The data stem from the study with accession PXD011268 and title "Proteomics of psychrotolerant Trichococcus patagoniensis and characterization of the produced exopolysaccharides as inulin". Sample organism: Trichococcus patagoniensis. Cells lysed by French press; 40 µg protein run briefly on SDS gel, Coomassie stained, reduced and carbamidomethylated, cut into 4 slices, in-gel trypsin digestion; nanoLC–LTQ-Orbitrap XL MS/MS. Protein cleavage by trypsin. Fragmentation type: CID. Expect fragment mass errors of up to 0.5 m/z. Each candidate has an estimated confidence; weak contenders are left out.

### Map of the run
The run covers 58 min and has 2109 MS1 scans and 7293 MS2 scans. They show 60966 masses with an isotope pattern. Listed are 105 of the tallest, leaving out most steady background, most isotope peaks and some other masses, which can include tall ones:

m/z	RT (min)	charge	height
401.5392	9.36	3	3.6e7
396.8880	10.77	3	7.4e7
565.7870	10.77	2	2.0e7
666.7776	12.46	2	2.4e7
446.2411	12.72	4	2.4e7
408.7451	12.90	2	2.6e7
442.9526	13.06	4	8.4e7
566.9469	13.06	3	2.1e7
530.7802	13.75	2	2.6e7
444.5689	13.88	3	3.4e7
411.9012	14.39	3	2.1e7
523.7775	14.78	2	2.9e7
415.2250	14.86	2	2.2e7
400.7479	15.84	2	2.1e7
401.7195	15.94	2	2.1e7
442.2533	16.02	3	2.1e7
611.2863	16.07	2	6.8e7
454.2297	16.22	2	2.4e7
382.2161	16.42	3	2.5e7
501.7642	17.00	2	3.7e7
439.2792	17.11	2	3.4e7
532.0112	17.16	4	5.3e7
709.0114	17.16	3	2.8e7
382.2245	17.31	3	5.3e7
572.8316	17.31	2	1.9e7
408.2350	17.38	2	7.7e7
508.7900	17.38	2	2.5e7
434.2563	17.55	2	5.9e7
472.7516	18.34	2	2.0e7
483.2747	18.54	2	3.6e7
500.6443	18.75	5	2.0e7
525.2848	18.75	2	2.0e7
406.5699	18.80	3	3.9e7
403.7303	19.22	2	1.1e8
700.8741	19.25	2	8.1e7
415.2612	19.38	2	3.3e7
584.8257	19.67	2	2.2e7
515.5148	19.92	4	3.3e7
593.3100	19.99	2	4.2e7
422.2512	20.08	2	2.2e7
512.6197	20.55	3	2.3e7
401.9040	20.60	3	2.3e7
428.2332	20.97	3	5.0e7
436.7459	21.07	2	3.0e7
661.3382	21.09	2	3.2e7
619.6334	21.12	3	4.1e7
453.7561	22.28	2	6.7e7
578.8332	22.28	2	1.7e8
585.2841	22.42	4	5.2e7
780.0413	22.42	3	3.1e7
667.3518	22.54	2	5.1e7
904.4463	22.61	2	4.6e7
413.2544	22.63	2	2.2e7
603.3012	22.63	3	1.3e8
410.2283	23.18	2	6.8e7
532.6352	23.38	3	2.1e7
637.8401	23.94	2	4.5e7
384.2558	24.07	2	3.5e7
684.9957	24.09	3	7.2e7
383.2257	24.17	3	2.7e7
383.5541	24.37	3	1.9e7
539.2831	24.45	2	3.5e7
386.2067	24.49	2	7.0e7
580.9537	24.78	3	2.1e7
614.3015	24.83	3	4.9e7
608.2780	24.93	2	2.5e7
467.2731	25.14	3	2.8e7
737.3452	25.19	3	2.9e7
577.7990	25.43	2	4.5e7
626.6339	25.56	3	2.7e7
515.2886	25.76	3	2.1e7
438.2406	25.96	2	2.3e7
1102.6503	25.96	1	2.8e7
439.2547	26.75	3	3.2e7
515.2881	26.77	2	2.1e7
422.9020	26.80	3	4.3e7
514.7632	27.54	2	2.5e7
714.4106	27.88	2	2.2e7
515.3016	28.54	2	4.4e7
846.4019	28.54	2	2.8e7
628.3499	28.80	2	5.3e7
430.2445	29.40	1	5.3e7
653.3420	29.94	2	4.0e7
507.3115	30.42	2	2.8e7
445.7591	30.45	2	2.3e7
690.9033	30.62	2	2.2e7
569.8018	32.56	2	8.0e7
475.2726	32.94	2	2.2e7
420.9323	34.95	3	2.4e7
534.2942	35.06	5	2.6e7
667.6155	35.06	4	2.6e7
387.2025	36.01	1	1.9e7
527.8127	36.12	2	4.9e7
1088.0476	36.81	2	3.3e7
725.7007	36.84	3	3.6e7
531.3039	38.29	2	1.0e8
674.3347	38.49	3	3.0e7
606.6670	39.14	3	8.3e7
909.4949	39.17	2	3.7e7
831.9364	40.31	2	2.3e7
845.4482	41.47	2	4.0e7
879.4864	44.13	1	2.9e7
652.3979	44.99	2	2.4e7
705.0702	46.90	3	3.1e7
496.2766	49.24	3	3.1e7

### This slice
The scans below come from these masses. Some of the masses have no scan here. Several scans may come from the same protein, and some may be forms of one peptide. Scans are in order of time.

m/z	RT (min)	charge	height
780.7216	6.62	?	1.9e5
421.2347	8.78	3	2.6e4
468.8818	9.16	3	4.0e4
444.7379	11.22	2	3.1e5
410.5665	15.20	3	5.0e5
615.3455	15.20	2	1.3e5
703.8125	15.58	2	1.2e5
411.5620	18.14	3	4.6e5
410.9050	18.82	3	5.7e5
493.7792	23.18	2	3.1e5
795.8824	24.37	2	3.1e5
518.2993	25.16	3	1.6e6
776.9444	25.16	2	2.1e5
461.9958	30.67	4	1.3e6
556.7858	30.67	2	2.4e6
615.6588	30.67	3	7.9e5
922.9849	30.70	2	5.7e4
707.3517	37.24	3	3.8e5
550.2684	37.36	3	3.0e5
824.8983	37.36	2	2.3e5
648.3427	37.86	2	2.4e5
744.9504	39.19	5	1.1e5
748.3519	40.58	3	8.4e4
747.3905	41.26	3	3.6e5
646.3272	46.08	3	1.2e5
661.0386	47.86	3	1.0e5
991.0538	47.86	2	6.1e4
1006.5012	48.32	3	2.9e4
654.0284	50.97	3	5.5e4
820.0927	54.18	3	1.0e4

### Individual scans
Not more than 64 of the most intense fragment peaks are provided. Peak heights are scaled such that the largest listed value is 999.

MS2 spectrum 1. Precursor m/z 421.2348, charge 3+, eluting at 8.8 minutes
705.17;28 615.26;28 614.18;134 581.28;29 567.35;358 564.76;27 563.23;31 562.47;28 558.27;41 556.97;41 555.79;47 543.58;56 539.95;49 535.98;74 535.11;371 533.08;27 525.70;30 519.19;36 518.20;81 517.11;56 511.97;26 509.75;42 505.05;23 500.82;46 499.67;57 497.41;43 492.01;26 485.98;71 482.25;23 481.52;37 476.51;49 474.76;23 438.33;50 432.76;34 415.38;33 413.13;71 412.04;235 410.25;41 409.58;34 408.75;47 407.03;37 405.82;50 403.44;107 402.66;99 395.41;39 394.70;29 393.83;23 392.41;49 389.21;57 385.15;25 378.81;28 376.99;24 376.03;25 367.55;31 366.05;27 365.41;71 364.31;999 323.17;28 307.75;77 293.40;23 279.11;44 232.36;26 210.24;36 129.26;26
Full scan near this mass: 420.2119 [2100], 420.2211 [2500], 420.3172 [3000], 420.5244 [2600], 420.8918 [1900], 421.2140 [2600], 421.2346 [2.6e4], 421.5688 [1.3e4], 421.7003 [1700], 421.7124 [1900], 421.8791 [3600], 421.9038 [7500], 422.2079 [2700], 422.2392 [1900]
Suggested sequence: KYQDIGAKNPK [0.99]
Peak annotations: 614.18 y6, 364.31 y7^2+ +I, 567.35 y10^2+ +YQD, 535.11 b4, 705.17 b6 +IG, 518.20 b4-NH3, 519.19 b4-NH3 isotope, 535.98 b4 isotope, 615.26 y6 isotope

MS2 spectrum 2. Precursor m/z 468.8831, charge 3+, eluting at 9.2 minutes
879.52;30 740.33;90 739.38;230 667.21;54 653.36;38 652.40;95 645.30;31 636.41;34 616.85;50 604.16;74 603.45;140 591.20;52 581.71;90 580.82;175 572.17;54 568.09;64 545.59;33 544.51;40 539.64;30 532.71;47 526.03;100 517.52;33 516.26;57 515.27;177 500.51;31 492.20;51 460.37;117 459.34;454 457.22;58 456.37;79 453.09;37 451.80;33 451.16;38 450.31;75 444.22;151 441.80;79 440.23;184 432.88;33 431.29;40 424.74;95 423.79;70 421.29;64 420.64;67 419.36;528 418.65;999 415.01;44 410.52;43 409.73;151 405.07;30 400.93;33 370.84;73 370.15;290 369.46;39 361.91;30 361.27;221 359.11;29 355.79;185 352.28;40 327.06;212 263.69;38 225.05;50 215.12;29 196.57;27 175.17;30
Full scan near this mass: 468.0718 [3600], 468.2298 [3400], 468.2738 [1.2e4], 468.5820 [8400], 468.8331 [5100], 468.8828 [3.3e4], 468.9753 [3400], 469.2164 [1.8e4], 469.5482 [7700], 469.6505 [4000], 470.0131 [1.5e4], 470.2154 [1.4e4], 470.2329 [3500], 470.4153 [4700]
Suggested sequence: GRTPNPDVM[Oxidation]C[Carbamidomethyl]NK [0.85] or another sequence or form [0.15]
Peak annotations: 421.29 y3 +C[Carbamidomethyl]NK, 568.09 y4 +M[Oxidation], 667.21 y5 +V, 440.23 y7^2+ +PD, 526.03 b5, 370.15 b7^2+ +PD, 419.36 b8^2+ +V

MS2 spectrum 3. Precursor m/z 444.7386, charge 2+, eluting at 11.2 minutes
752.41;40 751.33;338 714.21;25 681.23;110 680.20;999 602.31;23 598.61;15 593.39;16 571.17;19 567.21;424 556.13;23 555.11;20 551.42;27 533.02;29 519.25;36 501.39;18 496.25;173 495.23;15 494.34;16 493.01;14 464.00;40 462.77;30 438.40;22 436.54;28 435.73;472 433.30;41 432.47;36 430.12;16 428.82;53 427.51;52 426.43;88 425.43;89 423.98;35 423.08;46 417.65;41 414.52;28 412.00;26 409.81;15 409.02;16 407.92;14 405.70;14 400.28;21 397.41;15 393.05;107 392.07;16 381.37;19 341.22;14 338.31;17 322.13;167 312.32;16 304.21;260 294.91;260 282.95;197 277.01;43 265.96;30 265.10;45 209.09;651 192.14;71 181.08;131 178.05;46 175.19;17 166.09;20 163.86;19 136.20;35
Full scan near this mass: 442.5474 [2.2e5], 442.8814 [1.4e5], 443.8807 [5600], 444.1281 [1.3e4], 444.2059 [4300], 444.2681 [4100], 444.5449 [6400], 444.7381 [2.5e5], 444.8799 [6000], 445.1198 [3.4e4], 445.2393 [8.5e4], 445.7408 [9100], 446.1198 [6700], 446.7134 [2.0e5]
Suggested sequence: HALAASYR [0.99]
Peak annotations: 425.43 y3 +SYR, 496.25 y4 +A, 567.21 y5 +A, 680.20 y6 +L, 751.33 y7 +A, 209.09 b2 +HA, 322.13 b3 +L, 393.05 b4 +A, 551.42 b6 +AS, 714.21 b7 +Y, 304.21 b3-H2O, 181.08 a2, 435.73 prec-H2O^2+, 136.20 imm(Y), 681.23 y6 isotope, 752.41 y7 isotope

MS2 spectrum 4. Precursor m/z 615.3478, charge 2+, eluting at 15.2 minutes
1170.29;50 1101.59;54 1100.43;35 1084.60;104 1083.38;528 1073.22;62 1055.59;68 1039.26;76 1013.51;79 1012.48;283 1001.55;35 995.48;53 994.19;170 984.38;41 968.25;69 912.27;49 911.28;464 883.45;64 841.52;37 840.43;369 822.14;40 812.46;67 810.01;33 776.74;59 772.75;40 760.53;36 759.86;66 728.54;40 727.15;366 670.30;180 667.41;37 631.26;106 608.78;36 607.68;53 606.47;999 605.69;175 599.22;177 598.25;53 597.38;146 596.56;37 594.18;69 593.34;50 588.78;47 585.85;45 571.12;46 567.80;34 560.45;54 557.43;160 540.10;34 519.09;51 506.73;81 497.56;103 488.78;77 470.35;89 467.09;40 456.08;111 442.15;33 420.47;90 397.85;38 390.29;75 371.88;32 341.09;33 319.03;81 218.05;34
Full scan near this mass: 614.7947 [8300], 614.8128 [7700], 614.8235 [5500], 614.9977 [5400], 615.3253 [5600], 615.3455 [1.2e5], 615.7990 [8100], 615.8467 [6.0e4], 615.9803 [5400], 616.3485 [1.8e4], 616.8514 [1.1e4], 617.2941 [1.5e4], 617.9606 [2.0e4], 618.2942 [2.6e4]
Suggested sequence: RIAEEAGLATAK [0.99]
Peak annotations: 218.05 y2 +AK, 319.03 y3 +T, 390.29 y4 +A, 631.26 y7 +AGL, 341.09 b3 +RIA, 470.35 b4 +E, 599.22 b5 +E, 670.30 b6 +A, 727.15 b7 +G, 840.43 b8 +L, 911.28 b9 +A, 456.08 b9^2+, 1012.48 b10 +T, 506.73 b10^2+, 1083.38 b11 +A, 995.48 b10-NH3, 442.15 a4, 571.12 a5, 883.45 a9, 606.47 prec-H2O^2+, 841.52 b8 isotope, 912.27 b9 isotope, 1013.51 b10 isotope

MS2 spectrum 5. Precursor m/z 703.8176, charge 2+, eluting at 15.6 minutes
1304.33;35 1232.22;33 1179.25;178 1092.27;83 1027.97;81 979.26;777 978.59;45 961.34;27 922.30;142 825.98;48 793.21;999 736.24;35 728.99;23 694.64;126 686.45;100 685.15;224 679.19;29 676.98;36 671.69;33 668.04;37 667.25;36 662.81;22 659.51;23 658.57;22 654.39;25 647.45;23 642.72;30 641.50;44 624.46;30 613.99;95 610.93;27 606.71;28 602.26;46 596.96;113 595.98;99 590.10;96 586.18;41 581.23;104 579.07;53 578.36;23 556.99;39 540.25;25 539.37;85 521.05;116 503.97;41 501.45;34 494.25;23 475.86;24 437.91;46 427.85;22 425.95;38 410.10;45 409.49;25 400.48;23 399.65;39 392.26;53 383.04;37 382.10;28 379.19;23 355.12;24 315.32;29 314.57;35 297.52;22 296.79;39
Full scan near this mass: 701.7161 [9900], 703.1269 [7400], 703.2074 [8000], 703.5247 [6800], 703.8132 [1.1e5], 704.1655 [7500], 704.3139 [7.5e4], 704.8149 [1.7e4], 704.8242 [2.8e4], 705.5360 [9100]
Suggested sequence: LNSIGEPDSDGM[Oxidation]R [0.99]
Peak annotations: 379.19 y3 +GM[Oxidation]R, 793.21 y7, 922.30 y8 +E, 979.26 y9 +G, 1092.27 y10 +I, 1179.25 y11 +S, 590.10 y11^2+, 613.99 b6, 1232.22 b12, 961.34 y9-H2O, 410.10 b4-H2O, 595.98 b6-H2O, 596.96 b6-NH3, 586.18 a6, 581.23 y5 or y11-H2O^2+, 694.64 prec-H2O^2+

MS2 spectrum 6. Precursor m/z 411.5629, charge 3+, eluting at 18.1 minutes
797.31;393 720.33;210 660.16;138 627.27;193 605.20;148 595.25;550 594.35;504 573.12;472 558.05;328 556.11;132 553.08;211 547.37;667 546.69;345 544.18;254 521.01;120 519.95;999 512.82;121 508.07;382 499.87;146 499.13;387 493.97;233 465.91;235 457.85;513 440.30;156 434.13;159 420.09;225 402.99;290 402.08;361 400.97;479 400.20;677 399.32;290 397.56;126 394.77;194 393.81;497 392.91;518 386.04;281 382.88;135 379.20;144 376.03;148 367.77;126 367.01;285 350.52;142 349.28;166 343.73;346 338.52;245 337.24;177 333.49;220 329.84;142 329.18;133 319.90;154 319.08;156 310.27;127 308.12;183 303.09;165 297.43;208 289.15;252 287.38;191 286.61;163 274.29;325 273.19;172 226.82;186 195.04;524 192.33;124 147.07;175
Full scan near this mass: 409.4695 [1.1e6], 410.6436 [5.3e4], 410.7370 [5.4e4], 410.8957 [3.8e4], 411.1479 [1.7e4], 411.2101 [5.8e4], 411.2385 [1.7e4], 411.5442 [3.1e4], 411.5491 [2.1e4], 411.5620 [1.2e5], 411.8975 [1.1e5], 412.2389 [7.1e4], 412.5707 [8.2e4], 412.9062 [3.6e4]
Suggested sequence: GHIQHLLDTAK [0.99]
Peak annotations: 147.07 y1 +K, 319.08 y3 +TA, 434.13 y4 +D, 547.37 y5 +L, 274.29 y5^2+, 660.16 y6 +L, 797.31 y7 +H, 399.32 y7^2+, 519.95 y9^2+ +IQ, 195.04 b2 +GH, 308.12 b3 +I, 573.12 b5 +QH, 287.38 b5^2+, 343.73 b6^2+ +L, 400.20 b7^2+ +L, 457.85 b8^2+ +D, 508.07 b9^2+ +T

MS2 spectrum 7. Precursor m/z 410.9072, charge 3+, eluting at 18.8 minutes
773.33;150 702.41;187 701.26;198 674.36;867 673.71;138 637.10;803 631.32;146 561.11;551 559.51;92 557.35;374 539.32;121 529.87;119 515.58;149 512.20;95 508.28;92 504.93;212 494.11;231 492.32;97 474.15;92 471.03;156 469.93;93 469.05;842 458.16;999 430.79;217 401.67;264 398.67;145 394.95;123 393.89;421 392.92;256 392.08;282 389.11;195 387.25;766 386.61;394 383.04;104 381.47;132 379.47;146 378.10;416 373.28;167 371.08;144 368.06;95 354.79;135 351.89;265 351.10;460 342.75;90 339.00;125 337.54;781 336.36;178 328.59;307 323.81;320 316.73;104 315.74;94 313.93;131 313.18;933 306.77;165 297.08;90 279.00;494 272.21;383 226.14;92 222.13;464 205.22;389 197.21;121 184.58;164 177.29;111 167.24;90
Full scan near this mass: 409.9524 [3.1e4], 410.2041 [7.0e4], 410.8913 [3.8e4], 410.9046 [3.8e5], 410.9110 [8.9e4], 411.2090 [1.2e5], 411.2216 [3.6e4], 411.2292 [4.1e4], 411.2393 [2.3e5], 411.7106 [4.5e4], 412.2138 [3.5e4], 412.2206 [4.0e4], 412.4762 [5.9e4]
Suggested sequence: TKETTIVSVPR [0.80] or another sequence or form [0.20]
Peak annotations: 272.21 y2 +PR, 371.08 y3 +V, 458.16 y4 +S, 557.35 y5 +V, 279.00 y5^2+, 386.61 y7^2+ +TI, 561.11 b5, 674.36 b6 +I, 337.54 b6^2+, 773.33 b7 +V, 387.25 b7^2+, 430.79 b8^2+ +S

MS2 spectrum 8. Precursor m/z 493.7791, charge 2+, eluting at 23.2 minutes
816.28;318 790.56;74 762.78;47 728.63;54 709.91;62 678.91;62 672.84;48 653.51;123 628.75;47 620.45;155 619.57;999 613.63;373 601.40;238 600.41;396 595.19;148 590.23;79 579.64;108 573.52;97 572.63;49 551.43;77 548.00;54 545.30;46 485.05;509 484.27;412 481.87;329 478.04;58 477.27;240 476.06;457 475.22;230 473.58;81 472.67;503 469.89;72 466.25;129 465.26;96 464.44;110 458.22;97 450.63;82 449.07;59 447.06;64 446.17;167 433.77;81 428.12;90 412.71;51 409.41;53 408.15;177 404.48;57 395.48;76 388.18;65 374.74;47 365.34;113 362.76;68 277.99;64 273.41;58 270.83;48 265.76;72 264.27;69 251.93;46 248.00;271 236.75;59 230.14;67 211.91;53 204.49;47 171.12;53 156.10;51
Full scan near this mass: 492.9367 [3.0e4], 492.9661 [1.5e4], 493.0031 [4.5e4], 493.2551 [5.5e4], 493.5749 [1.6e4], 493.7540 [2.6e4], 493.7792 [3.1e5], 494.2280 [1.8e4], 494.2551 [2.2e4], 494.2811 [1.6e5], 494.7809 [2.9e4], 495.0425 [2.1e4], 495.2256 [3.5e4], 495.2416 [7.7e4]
Suggested sequence: unidentified

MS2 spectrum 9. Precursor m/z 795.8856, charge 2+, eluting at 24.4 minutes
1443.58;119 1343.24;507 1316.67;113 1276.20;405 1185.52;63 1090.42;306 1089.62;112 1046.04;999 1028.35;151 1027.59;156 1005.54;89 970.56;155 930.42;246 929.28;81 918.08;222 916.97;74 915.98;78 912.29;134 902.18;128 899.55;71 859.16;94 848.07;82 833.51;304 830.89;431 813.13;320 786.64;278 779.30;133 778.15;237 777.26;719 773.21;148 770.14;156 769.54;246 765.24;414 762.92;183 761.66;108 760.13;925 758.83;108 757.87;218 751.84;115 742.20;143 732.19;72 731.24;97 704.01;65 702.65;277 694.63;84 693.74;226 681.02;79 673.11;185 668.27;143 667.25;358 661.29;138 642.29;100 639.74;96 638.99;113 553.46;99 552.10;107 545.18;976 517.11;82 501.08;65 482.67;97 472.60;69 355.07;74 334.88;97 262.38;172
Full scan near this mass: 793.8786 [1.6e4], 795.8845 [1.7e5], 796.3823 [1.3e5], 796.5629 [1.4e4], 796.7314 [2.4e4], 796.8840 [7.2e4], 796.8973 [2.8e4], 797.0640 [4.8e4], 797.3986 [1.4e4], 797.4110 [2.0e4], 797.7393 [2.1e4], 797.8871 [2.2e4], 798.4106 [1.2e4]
Suggested sequence: none found

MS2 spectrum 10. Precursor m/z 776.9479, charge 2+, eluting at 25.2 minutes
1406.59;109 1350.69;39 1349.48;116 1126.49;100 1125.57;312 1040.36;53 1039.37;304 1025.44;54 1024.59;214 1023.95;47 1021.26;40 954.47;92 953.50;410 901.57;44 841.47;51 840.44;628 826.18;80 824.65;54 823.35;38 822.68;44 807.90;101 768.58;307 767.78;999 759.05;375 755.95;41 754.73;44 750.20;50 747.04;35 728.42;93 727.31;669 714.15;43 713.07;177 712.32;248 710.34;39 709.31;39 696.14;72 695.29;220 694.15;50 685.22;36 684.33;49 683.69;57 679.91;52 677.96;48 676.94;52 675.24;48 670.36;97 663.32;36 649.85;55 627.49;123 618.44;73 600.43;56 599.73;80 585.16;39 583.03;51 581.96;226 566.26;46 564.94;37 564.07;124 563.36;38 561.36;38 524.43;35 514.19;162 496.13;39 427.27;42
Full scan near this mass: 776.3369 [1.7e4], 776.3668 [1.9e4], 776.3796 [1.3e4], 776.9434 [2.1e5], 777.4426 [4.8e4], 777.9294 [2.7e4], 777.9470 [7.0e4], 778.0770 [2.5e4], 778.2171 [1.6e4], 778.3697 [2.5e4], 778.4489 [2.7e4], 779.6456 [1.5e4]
Suggested sequence: EGLQTAIIGRPNVGK [0.99]
Peak annotations: 514.19 y5, 670.36 y6 +R, 727.31 y7 +G, 840.44 y8 +I, 953.50 y9 +I, 1024.59 y10 +A, 1125.57 y11 +T, 563.36 y11^2+, 627.49 y12^2+ +Q, 712.32 y14^2+ +GL, 826.18 b8, 1039.37 b10 +GR, 1349.48 b13 +PNV, 1406.59 b14 +G, 496.13 y5-H2O, 709.31 y7-H2O, 823.35 y8-NH3, 581.96 b6-H2O, 695.29 b7-H2O, 767.78 prec-H2O^2+, 728.42 y7 isotope, 841.47 y8 isotope, 954.47 y9 isotope, 1025.44 y10 isotope, 1040.36 b10 isotope, 1126.49 y11 isotope

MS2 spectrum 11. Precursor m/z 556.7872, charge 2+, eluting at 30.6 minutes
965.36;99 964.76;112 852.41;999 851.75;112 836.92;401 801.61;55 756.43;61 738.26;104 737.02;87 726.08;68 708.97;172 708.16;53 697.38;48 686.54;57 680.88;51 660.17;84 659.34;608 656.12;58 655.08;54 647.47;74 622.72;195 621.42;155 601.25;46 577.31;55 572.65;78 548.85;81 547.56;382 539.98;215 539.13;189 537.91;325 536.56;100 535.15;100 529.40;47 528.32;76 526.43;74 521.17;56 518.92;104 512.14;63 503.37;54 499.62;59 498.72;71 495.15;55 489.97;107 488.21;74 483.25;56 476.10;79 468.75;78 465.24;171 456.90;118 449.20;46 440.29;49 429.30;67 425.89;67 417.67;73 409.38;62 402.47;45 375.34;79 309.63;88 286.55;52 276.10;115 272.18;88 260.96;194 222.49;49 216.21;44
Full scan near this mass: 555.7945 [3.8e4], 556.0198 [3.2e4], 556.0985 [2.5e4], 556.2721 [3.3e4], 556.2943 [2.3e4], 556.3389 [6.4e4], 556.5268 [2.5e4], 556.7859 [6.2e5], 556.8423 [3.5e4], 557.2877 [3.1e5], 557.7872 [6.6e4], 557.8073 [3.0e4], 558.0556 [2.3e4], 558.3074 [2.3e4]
Suggested sequence: FLSQFDVKE [0.98]
Peak annotations: 276.10 y2 +KE, 489.97 y4 +DV, 852.41 y7 +SQF, 260.96 b2 +FL, 476.10 b4 +SQ, 738.26 b6 +FD, 965.36 y8 or b8, 547.56 prec-H2O^2+

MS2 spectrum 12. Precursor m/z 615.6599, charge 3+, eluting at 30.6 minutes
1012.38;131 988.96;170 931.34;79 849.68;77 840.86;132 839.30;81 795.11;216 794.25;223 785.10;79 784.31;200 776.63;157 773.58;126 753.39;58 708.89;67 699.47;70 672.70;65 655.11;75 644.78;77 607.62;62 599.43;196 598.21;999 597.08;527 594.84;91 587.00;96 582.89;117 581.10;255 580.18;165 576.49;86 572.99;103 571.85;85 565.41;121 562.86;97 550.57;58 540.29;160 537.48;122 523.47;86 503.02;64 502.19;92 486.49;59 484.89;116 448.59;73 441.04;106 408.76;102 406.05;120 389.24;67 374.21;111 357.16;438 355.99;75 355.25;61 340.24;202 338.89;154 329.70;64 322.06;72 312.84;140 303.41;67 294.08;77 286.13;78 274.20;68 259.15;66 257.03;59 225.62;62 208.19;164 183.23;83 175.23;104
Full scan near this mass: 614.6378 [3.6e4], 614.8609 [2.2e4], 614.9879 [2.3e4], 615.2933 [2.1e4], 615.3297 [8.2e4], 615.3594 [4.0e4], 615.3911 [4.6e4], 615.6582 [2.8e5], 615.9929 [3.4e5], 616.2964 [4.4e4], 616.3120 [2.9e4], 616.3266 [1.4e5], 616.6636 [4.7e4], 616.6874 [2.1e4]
Suggested sequence: EKDGQVSIGDLADKIEK [0.99]
Peak annotations: 389.24 y3 +IEK, 408.76 y7^2+, 931.34 y8 +D, 594.84 y11^2+ +SIG, 572.99 y16^3+, 571.85 b11^2+, 607.62 b12^2+ +A, 699.47 y13-H2O^2+, 355.25 b3-H2O, 540.29 b5-H2O, 562.86 b11-H2O^2+, 598.21 b12-H2O^2+, 776.63 b15-H2O^2+

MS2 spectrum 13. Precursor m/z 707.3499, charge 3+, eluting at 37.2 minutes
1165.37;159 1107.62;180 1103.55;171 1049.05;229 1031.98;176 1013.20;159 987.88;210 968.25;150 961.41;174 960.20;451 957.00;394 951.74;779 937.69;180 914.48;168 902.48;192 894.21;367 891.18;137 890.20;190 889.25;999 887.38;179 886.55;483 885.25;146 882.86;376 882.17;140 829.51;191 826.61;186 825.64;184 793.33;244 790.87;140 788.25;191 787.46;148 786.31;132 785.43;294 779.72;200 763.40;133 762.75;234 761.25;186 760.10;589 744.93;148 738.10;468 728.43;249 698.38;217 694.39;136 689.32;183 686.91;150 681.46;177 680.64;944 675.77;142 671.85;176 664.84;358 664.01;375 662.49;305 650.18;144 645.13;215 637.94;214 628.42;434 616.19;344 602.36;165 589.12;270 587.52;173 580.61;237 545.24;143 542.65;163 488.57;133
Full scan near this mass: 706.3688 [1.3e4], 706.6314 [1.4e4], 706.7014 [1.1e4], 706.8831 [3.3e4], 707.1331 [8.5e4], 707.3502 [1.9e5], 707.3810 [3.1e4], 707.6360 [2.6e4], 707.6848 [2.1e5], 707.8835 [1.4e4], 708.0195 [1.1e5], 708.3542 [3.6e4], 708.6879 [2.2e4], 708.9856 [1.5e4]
Suggested sequence: GKYPVTFYGFAEDNDVVAK [0.99]
Peak annotations: 645.13 y6, 760.10 y7 +D, 889.25 y8 +E, 960.20 y9 +A, 664.01 y12^2+ +YGF, 788.25 y14^2+ +TF, 886.55 y16^2+ +PV, 1031.98 y18^2+ +KY, 793.33 b7, 1013.20 b9 +YG, 580.61 b10^2+ +F, 616.19 b11^2+ +A, 680.64 b12^2+ +E, 902.48 b16^2+, 951.74 b17^2+ +V, 545.24 b5 or y10-H2O^2+, 738.10 b13^2+ or y13^2+, 761.25 y7 isotope, 890.20 y8 isotope

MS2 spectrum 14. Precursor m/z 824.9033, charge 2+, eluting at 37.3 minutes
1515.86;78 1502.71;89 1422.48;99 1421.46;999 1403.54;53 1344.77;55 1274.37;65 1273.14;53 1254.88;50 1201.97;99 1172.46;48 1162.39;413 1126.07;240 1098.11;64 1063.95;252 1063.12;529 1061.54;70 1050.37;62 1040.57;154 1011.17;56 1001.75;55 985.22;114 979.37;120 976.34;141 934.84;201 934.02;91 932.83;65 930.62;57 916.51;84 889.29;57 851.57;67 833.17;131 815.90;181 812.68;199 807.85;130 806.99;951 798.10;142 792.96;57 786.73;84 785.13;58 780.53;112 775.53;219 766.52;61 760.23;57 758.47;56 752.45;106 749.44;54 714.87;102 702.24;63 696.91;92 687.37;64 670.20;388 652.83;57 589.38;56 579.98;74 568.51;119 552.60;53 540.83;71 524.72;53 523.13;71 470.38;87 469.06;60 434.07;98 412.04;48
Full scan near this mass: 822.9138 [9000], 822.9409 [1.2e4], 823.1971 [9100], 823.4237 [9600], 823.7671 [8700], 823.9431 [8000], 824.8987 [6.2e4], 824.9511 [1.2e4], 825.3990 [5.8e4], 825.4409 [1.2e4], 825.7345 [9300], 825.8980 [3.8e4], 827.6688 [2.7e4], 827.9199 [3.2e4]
Suggested sequence: VQGSDVETYFFTQK [0.99]
Peak annotations: 523.13 y4, 670.20 y5 +F, 833.17 y6 +Y, 1063.12 y8 +ET, 1162.39 y9 +V, 1421.46 y12 +GSD, 775.53 y13^2+ +Q, 979.37 b9, 1502.71 b13, 1403.54 y12-H2O, 469.06 b5-H2O, 798.10 b8-H2O, 815.90 prec-H2O^2+, 1063.95 y8 isotope, 1422.48 y12 isotope

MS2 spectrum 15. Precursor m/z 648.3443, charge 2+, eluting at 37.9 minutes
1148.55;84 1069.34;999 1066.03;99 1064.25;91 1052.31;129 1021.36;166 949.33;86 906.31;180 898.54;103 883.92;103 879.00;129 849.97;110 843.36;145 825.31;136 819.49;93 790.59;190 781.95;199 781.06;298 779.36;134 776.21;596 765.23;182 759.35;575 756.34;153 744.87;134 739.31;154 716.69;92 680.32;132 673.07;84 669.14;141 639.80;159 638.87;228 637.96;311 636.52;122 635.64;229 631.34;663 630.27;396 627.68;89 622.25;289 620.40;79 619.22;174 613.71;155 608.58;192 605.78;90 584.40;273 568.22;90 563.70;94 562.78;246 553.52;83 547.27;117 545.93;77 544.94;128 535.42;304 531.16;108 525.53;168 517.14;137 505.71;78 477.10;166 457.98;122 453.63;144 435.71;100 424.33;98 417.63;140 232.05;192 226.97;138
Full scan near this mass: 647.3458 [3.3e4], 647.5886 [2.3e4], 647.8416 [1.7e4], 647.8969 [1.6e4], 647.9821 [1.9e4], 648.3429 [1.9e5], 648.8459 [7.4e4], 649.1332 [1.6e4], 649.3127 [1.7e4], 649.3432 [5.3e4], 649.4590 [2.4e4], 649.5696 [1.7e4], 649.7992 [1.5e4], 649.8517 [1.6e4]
Suggested sequence: ILYFDLNGQGR [0.99]
Peak annotations: 232.05 y2 +GR, 531.16 y5 +NGQ, 759.35 y7 +DL, 906.31 y8 +F, 453.63 y8^2+, 1069.34 y9 +Y, 535.42 y9^2+, 226.97 b2 +IL, 765.23 b6, 1064.25 b9 +NGQ

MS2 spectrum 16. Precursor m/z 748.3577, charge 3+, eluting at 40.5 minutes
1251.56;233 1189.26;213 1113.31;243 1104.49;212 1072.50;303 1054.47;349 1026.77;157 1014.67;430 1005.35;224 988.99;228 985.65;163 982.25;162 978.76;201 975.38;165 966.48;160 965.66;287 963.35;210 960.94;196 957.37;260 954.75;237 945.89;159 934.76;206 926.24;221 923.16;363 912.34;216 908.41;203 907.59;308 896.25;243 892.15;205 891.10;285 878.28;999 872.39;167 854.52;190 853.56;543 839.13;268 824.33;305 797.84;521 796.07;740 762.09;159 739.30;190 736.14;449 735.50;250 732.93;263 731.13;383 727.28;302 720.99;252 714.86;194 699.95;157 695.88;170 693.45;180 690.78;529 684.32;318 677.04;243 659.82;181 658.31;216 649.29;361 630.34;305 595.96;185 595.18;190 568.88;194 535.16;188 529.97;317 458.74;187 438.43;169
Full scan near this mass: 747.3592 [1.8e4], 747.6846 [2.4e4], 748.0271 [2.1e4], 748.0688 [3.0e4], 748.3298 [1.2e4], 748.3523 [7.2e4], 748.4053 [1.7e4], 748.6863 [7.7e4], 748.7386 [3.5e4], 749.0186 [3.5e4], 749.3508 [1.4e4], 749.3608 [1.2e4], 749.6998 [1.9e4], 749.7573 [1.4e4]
Suggested sequence: GSNAVGYQNYPDNGLEEFIR [0.90]
Peak annotations: 693.45 y5, 595.18 y10^2+, 677.04 y11^2+ +Y, 797.84 y13^2+ +QN, 957.37 y16^2+ +VGY, 649.29 b7, 1054.47 b10 +QNY, 690.78 b13^2+ +PDN, 978.76 b18^2+

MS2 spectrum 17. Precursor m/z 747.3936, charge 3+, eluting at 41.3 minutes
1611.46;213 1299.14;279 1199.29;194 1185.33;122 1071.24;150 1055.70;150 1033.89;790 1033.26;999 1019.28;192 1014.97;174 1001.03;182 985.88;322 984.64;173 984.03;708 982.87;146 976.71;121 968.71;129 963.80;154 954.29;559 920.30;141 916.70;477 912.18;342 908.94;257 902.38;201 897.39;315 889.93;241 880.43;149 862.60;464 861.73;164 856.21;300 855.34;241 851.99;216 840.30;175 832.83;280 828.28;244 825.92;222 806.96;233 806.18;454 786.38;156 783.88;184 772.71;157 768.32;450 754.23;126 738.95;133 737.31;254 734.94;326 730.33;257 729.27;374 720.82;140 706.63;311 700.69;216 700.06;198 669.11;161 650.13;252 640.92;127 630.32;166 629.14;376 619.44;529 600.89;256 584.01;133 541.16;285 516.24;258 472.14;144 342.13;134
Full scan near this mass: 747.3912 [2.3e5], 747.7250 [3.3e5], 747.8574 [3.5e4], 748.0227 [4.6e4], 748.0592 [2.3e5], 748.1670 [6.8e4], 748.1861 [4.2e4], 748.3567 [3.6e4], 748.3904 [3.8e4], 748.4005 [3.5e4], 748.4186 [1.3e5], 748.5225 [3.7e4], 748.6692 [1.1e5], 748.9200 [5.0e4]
Suggested sequence: IDALQQVESAEDLQALNQVR [0.99]
Peak annotations: 516.24 y4, 629.14 y5 +L, 700.06 y6 +A, 828.28 y7 +Q, 1185.33 y10 +EDL, 737.31 y13^2+ +ESA, 786.38 y14^2+ +V, 541.16 b5, 669.11 b6 +Q, 768.32 b7 +V, 897.39 b8 +E, 650.13 b12^2+, 706.63 b13^2+ +L, 1611.46 b15 +QA, 806.18 b15^2+, 862.60 b16^2+ +L, 920.30 b17^2+ +N, 984.03 b18^2+ +Q, 1033.26 b19^2+ +V, 630.32 y5 isotope

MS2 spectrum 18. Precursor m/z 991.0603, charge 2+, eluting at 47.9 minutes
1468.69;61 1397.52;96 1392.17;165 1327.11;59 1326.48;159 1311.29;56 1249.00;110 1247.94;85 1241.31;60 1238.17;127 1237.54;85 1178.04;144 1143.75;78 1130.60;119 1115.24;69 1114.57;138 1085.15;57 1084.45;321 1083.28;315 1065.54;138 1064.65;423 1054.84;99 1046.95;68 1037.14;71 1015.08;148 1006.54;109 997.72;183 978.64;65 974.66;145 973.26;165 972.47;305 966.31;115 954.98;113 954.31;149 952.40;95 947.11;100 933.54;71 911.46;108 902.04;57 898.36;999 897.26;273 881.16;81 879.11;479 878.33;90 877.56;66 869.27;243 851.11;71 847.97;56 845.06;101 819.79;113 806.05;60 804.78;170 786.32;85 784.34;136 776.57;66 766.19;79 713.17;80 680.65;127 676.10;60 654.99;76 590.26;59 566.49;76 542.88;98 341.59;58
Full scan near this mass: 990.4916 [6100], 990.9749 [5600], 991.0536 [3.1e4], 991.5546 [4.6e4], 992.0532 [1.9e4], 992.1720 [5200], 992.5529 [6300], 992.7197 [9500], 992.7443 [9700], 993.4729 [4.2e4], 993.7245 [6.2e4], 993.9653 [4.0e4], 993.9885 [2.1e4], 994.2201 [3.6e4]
Suggested sequence: AATPTAAAELSVPVLSDVIR [0.90]
Peak annotations: 898.36 y8, 1084.45 y10 +SV, 542.88 y10^2+, 1326.48 y12 +EL, 1397.52 y13 +A, 1468.69 y14 +A, 897.26 b10, 1083.28 b12 +SV, 590.26 y11-H2O^2+, 766.19 b9-H2O, 966.31 b11-H2O, 784.34 b9 or y7-NH3, 869.27 y17^2+ or a10

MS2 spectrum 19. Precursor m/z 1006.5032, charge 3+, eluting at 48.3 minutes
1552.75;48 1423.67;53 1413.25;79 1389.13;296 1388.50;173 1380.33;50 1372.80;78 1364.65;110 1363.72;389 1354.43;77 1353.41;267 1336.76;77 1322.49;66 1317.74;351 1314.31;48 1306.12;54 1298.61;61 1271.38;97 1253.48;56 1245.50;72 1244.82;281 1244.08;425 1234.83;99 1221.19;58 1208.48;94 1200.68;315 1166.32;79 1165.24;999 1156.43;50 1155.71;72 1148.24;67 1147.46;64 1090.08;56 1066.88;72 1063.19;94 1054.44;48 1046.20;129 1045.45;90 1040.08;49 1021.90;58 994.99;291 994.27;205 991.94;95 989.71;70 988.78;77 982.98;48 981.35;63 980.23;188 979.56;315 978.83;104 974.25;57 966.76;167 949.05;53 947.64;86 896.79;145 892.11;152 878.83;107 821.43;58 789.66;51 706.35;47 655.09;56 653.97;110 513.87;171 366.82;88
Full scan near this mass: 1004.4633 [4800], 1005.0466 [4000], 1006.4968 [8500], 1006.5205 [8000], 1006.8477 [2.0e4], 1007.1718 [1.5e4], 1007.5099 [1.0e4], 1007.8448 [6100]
Suggested sequence: QIAAM[Oxidation]SAPVISSVGHETDTTLADFVADVR [0.99]
Peak annotations: 706.35 y6, 821.43 y7 +D, 1322.49 y12, 1423.67 y13 +T, 1552.75 y14 +E, 966.76 y18^2+, 1066.88 y20^2+ +IS, 1165.24 y22^2+ +PV, 1200.68 y23^2+ +A, 1244.08 y24^2+ +S, 1317.74 y25^2+ +M[Oxidation], 878.83 y25^3+, 1353.41 y26^2+ +A, 1389.13 y27^2+ +A, 1372.80 b27^2+, 947.64 b19-H2O^2+, 1090.08 b22-H2O^2+, 1221.19 b24-H2O^2+, 1306.12 b26-H2O^2+, 1363.72 b27-H2O^2+, 1413.25 b28-H2O^2+

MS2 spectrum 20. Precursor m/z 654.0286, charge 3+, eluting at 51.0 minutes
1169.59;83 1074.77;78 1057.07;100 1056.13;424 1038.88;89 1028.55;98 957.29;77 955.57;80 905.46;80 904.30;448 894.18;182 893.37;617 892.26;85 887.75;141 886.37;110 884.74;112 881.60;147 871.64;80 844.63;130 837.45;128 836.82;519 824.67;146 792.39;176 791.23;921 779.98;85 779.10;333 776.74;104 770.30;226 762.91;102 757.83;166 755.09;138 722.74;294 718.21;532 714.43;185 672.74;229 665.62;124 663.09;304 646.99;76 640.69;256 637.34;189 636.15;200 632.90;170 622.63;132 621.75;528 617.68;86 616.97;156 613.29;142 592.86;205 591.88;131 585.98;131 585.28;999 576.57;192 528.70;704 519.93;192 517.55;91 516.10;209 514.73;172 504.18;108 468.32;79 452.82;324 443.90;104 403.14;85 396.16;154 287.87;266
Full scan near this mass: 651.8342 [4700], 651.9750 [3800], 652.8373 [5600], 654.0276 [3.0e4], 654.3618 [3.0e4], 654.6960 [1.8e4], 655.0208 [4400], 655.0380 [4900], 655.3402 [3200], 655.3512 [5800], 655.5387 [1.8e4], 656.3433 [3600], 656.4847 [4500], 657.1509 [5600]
Suggested sequence: KNFNLTPAGIIQM[Oxidation]LDLR [0.99]
Peak annotations: 287.87 y2 +LR, 403.14 y3 +D, 516.10 y4 +L, 663.09 y5 +M[Oxidation], 791.23 y6 +Q, 396.16 y6^2+, 904.30 y7 +I, 452.82 y7^2+, 621.75 y11^2+, 504.18 b4, 718.21 b6 +LT, 528.70 b10^2+, 1169.59 b11 +I, 585.28 b11^2+, 722.74 b13^2+ +QM[Oxidation], 779.10 b14^2+ +L, 836.82 b15^2+ +D, 893.37 b16^2+ +L, 770.30 b14-H2O^2+, 886.37 b8 or y7-H2O, 792.39 y6 isotope, 905.46 y7 isotope

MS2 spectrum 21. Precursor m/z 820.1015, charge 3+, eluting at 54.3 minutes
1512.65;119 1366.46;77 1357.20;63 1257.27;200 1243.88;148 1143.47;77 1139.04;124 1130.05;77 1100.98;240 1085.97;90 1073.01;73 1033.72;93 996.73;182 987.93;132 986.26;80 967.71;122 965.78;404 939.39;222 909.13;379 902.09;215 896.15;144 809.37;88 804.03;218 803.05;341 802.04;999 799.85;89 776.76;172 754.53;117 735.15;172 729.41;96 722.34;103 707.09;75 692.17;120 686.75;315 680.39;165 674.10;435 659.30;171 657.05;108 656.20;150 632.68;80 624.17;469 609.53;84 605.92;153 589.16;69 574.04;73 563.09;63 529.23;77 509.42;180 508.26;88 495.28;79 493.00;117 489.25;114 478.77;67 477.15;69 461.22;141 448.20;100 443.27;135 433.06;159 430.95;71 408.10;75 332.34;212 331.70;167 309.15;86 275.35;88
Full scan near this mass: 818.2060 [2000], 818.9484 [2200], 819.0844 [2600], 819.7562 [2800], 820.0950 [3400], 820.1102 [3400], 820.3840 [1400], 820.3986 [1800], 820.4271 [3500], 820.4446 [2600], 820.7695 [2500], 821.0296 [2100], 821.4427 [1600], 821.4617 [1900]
Suggested sequence: unknown

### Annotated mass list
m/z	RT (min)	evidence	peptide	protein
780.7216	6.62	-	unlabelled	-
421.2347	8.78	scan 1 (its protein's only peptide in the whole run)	KYQDIGAKNPK	ftsH (rests on one peptide)
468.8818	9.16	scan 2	GRTPNPDVM[Oxidation]C[Carbamidomethyl]NK	mnmA
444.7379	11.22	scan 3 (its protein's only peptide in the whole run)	HALAASYR	L-lactate dehydrogenase (A0A2T5IRB7) (rests on one peptide)
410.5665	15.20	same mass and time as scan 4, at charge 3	RIAEEAGLATAK	mnmA
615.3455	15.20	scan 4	RIAEEAGLATAK	mnmA
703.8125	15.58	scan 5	LNSIGEPDSDGM[Oxidation]R	Pyruvate carboxylase (A0A2T5IMW3)
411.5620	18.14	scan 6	GHIQHLLDTAK	mnmE
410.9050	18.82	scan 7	TKETTIVSVPR (uncertain)	LytR family transcriptional attenuator (A0A2T5IQE7), if the peptide is right
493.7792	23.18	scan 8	unlabelled	-
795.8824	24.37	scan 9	unlabelled	-
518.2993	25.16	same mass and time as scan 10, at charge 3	EGLQTAIIGRPNVGK	mnmE
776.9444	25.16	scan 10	EGLQTAIIGRPNVGK	mnmE
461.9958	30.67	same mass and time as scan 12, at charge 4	EKDGQVSIGDLADKIEK	murC
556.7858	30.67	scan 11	FLSQFDVKE	pheS
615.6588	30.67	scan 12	EKDGQVSIGDLADKIEK	murC
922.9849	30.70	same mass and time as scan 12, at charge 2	EKDGQVSIGDLADKIEK	murC
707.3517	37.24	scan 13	GKYPVTFYGFAEDNDVVAK	murC
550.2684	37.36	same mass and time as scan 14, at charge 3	VQGSDVETYFFTQK	murC
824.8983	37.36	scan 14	VQGSDVETYFFTQK	murC
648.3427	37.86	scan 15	ILYFDLNGQGR	Pyruvate carboxylase (A0A2T5IMW3)
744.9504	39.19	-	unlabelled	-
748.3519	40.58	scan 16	GSNAVGYQNYPDNGLEEFIR	Pyruvate carboxylase (A0A2T5IMW3)
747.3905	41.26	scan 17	IDALQQVESAEDLQALNQVR	pheS
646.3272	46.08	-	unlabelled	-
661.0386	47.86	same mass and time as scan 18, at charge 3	AATPTAAAELSVPVLSDVIR	xseA
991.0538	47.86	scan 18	AATPTAAAELSVPVLSDVIR	xseA
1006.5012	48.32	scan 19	QIAAM[Oxidation]SAPVISSVGHETDTTLADFVADVR	xseA
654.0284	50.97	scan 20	KNFNLTPAGIIQM[Oxidation]LDLR	metK
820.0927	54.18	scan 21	unlabelled	-

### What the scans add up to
- Scans 2 and 4: 2 peptides of tRNA-specific 2-thiouridylase MnmA (mnmA, A0A2T5IR89). These scans cover residues 94-105 and 181-192 of its 374 residues.
- Scans 5, 15 and 16: 3 peptides of Pyruvate carboxylase (C8U37_10548, A0A2T5IMW3). These scans cover residues 611-630 and 1025-1048 of its 1143 residues.
- Scans 6 and 10: 2 peptides of tRNA modification GTPase MnmE (mnmE, A0A2T5IIH8). These scans cover residues 207-217 and 224-238 of its 463 residues.
- Scans 11 and 17: 2 peptides of Phenylalanine--tRNA ligase alpha subunit (pheS, A0A2T5IKL1). These scans cover residues 12-31 and 340-348 of its 348 residues.
- Scans 12, 13 and 14: 3 peptides of UDP-N-acetylmuramate--L-alanine ligase (murC, A0A2T5IQU9). These scans cover residues 31-44, 217-235 and 379-395 of its 443 residues.
- Scans 18 and 19: 2 peptides of Exodeoxyribonuclease 7 large subunit (xseA, A0A2T5IKH0). These scans cover residues 220-268 of its 444 residues.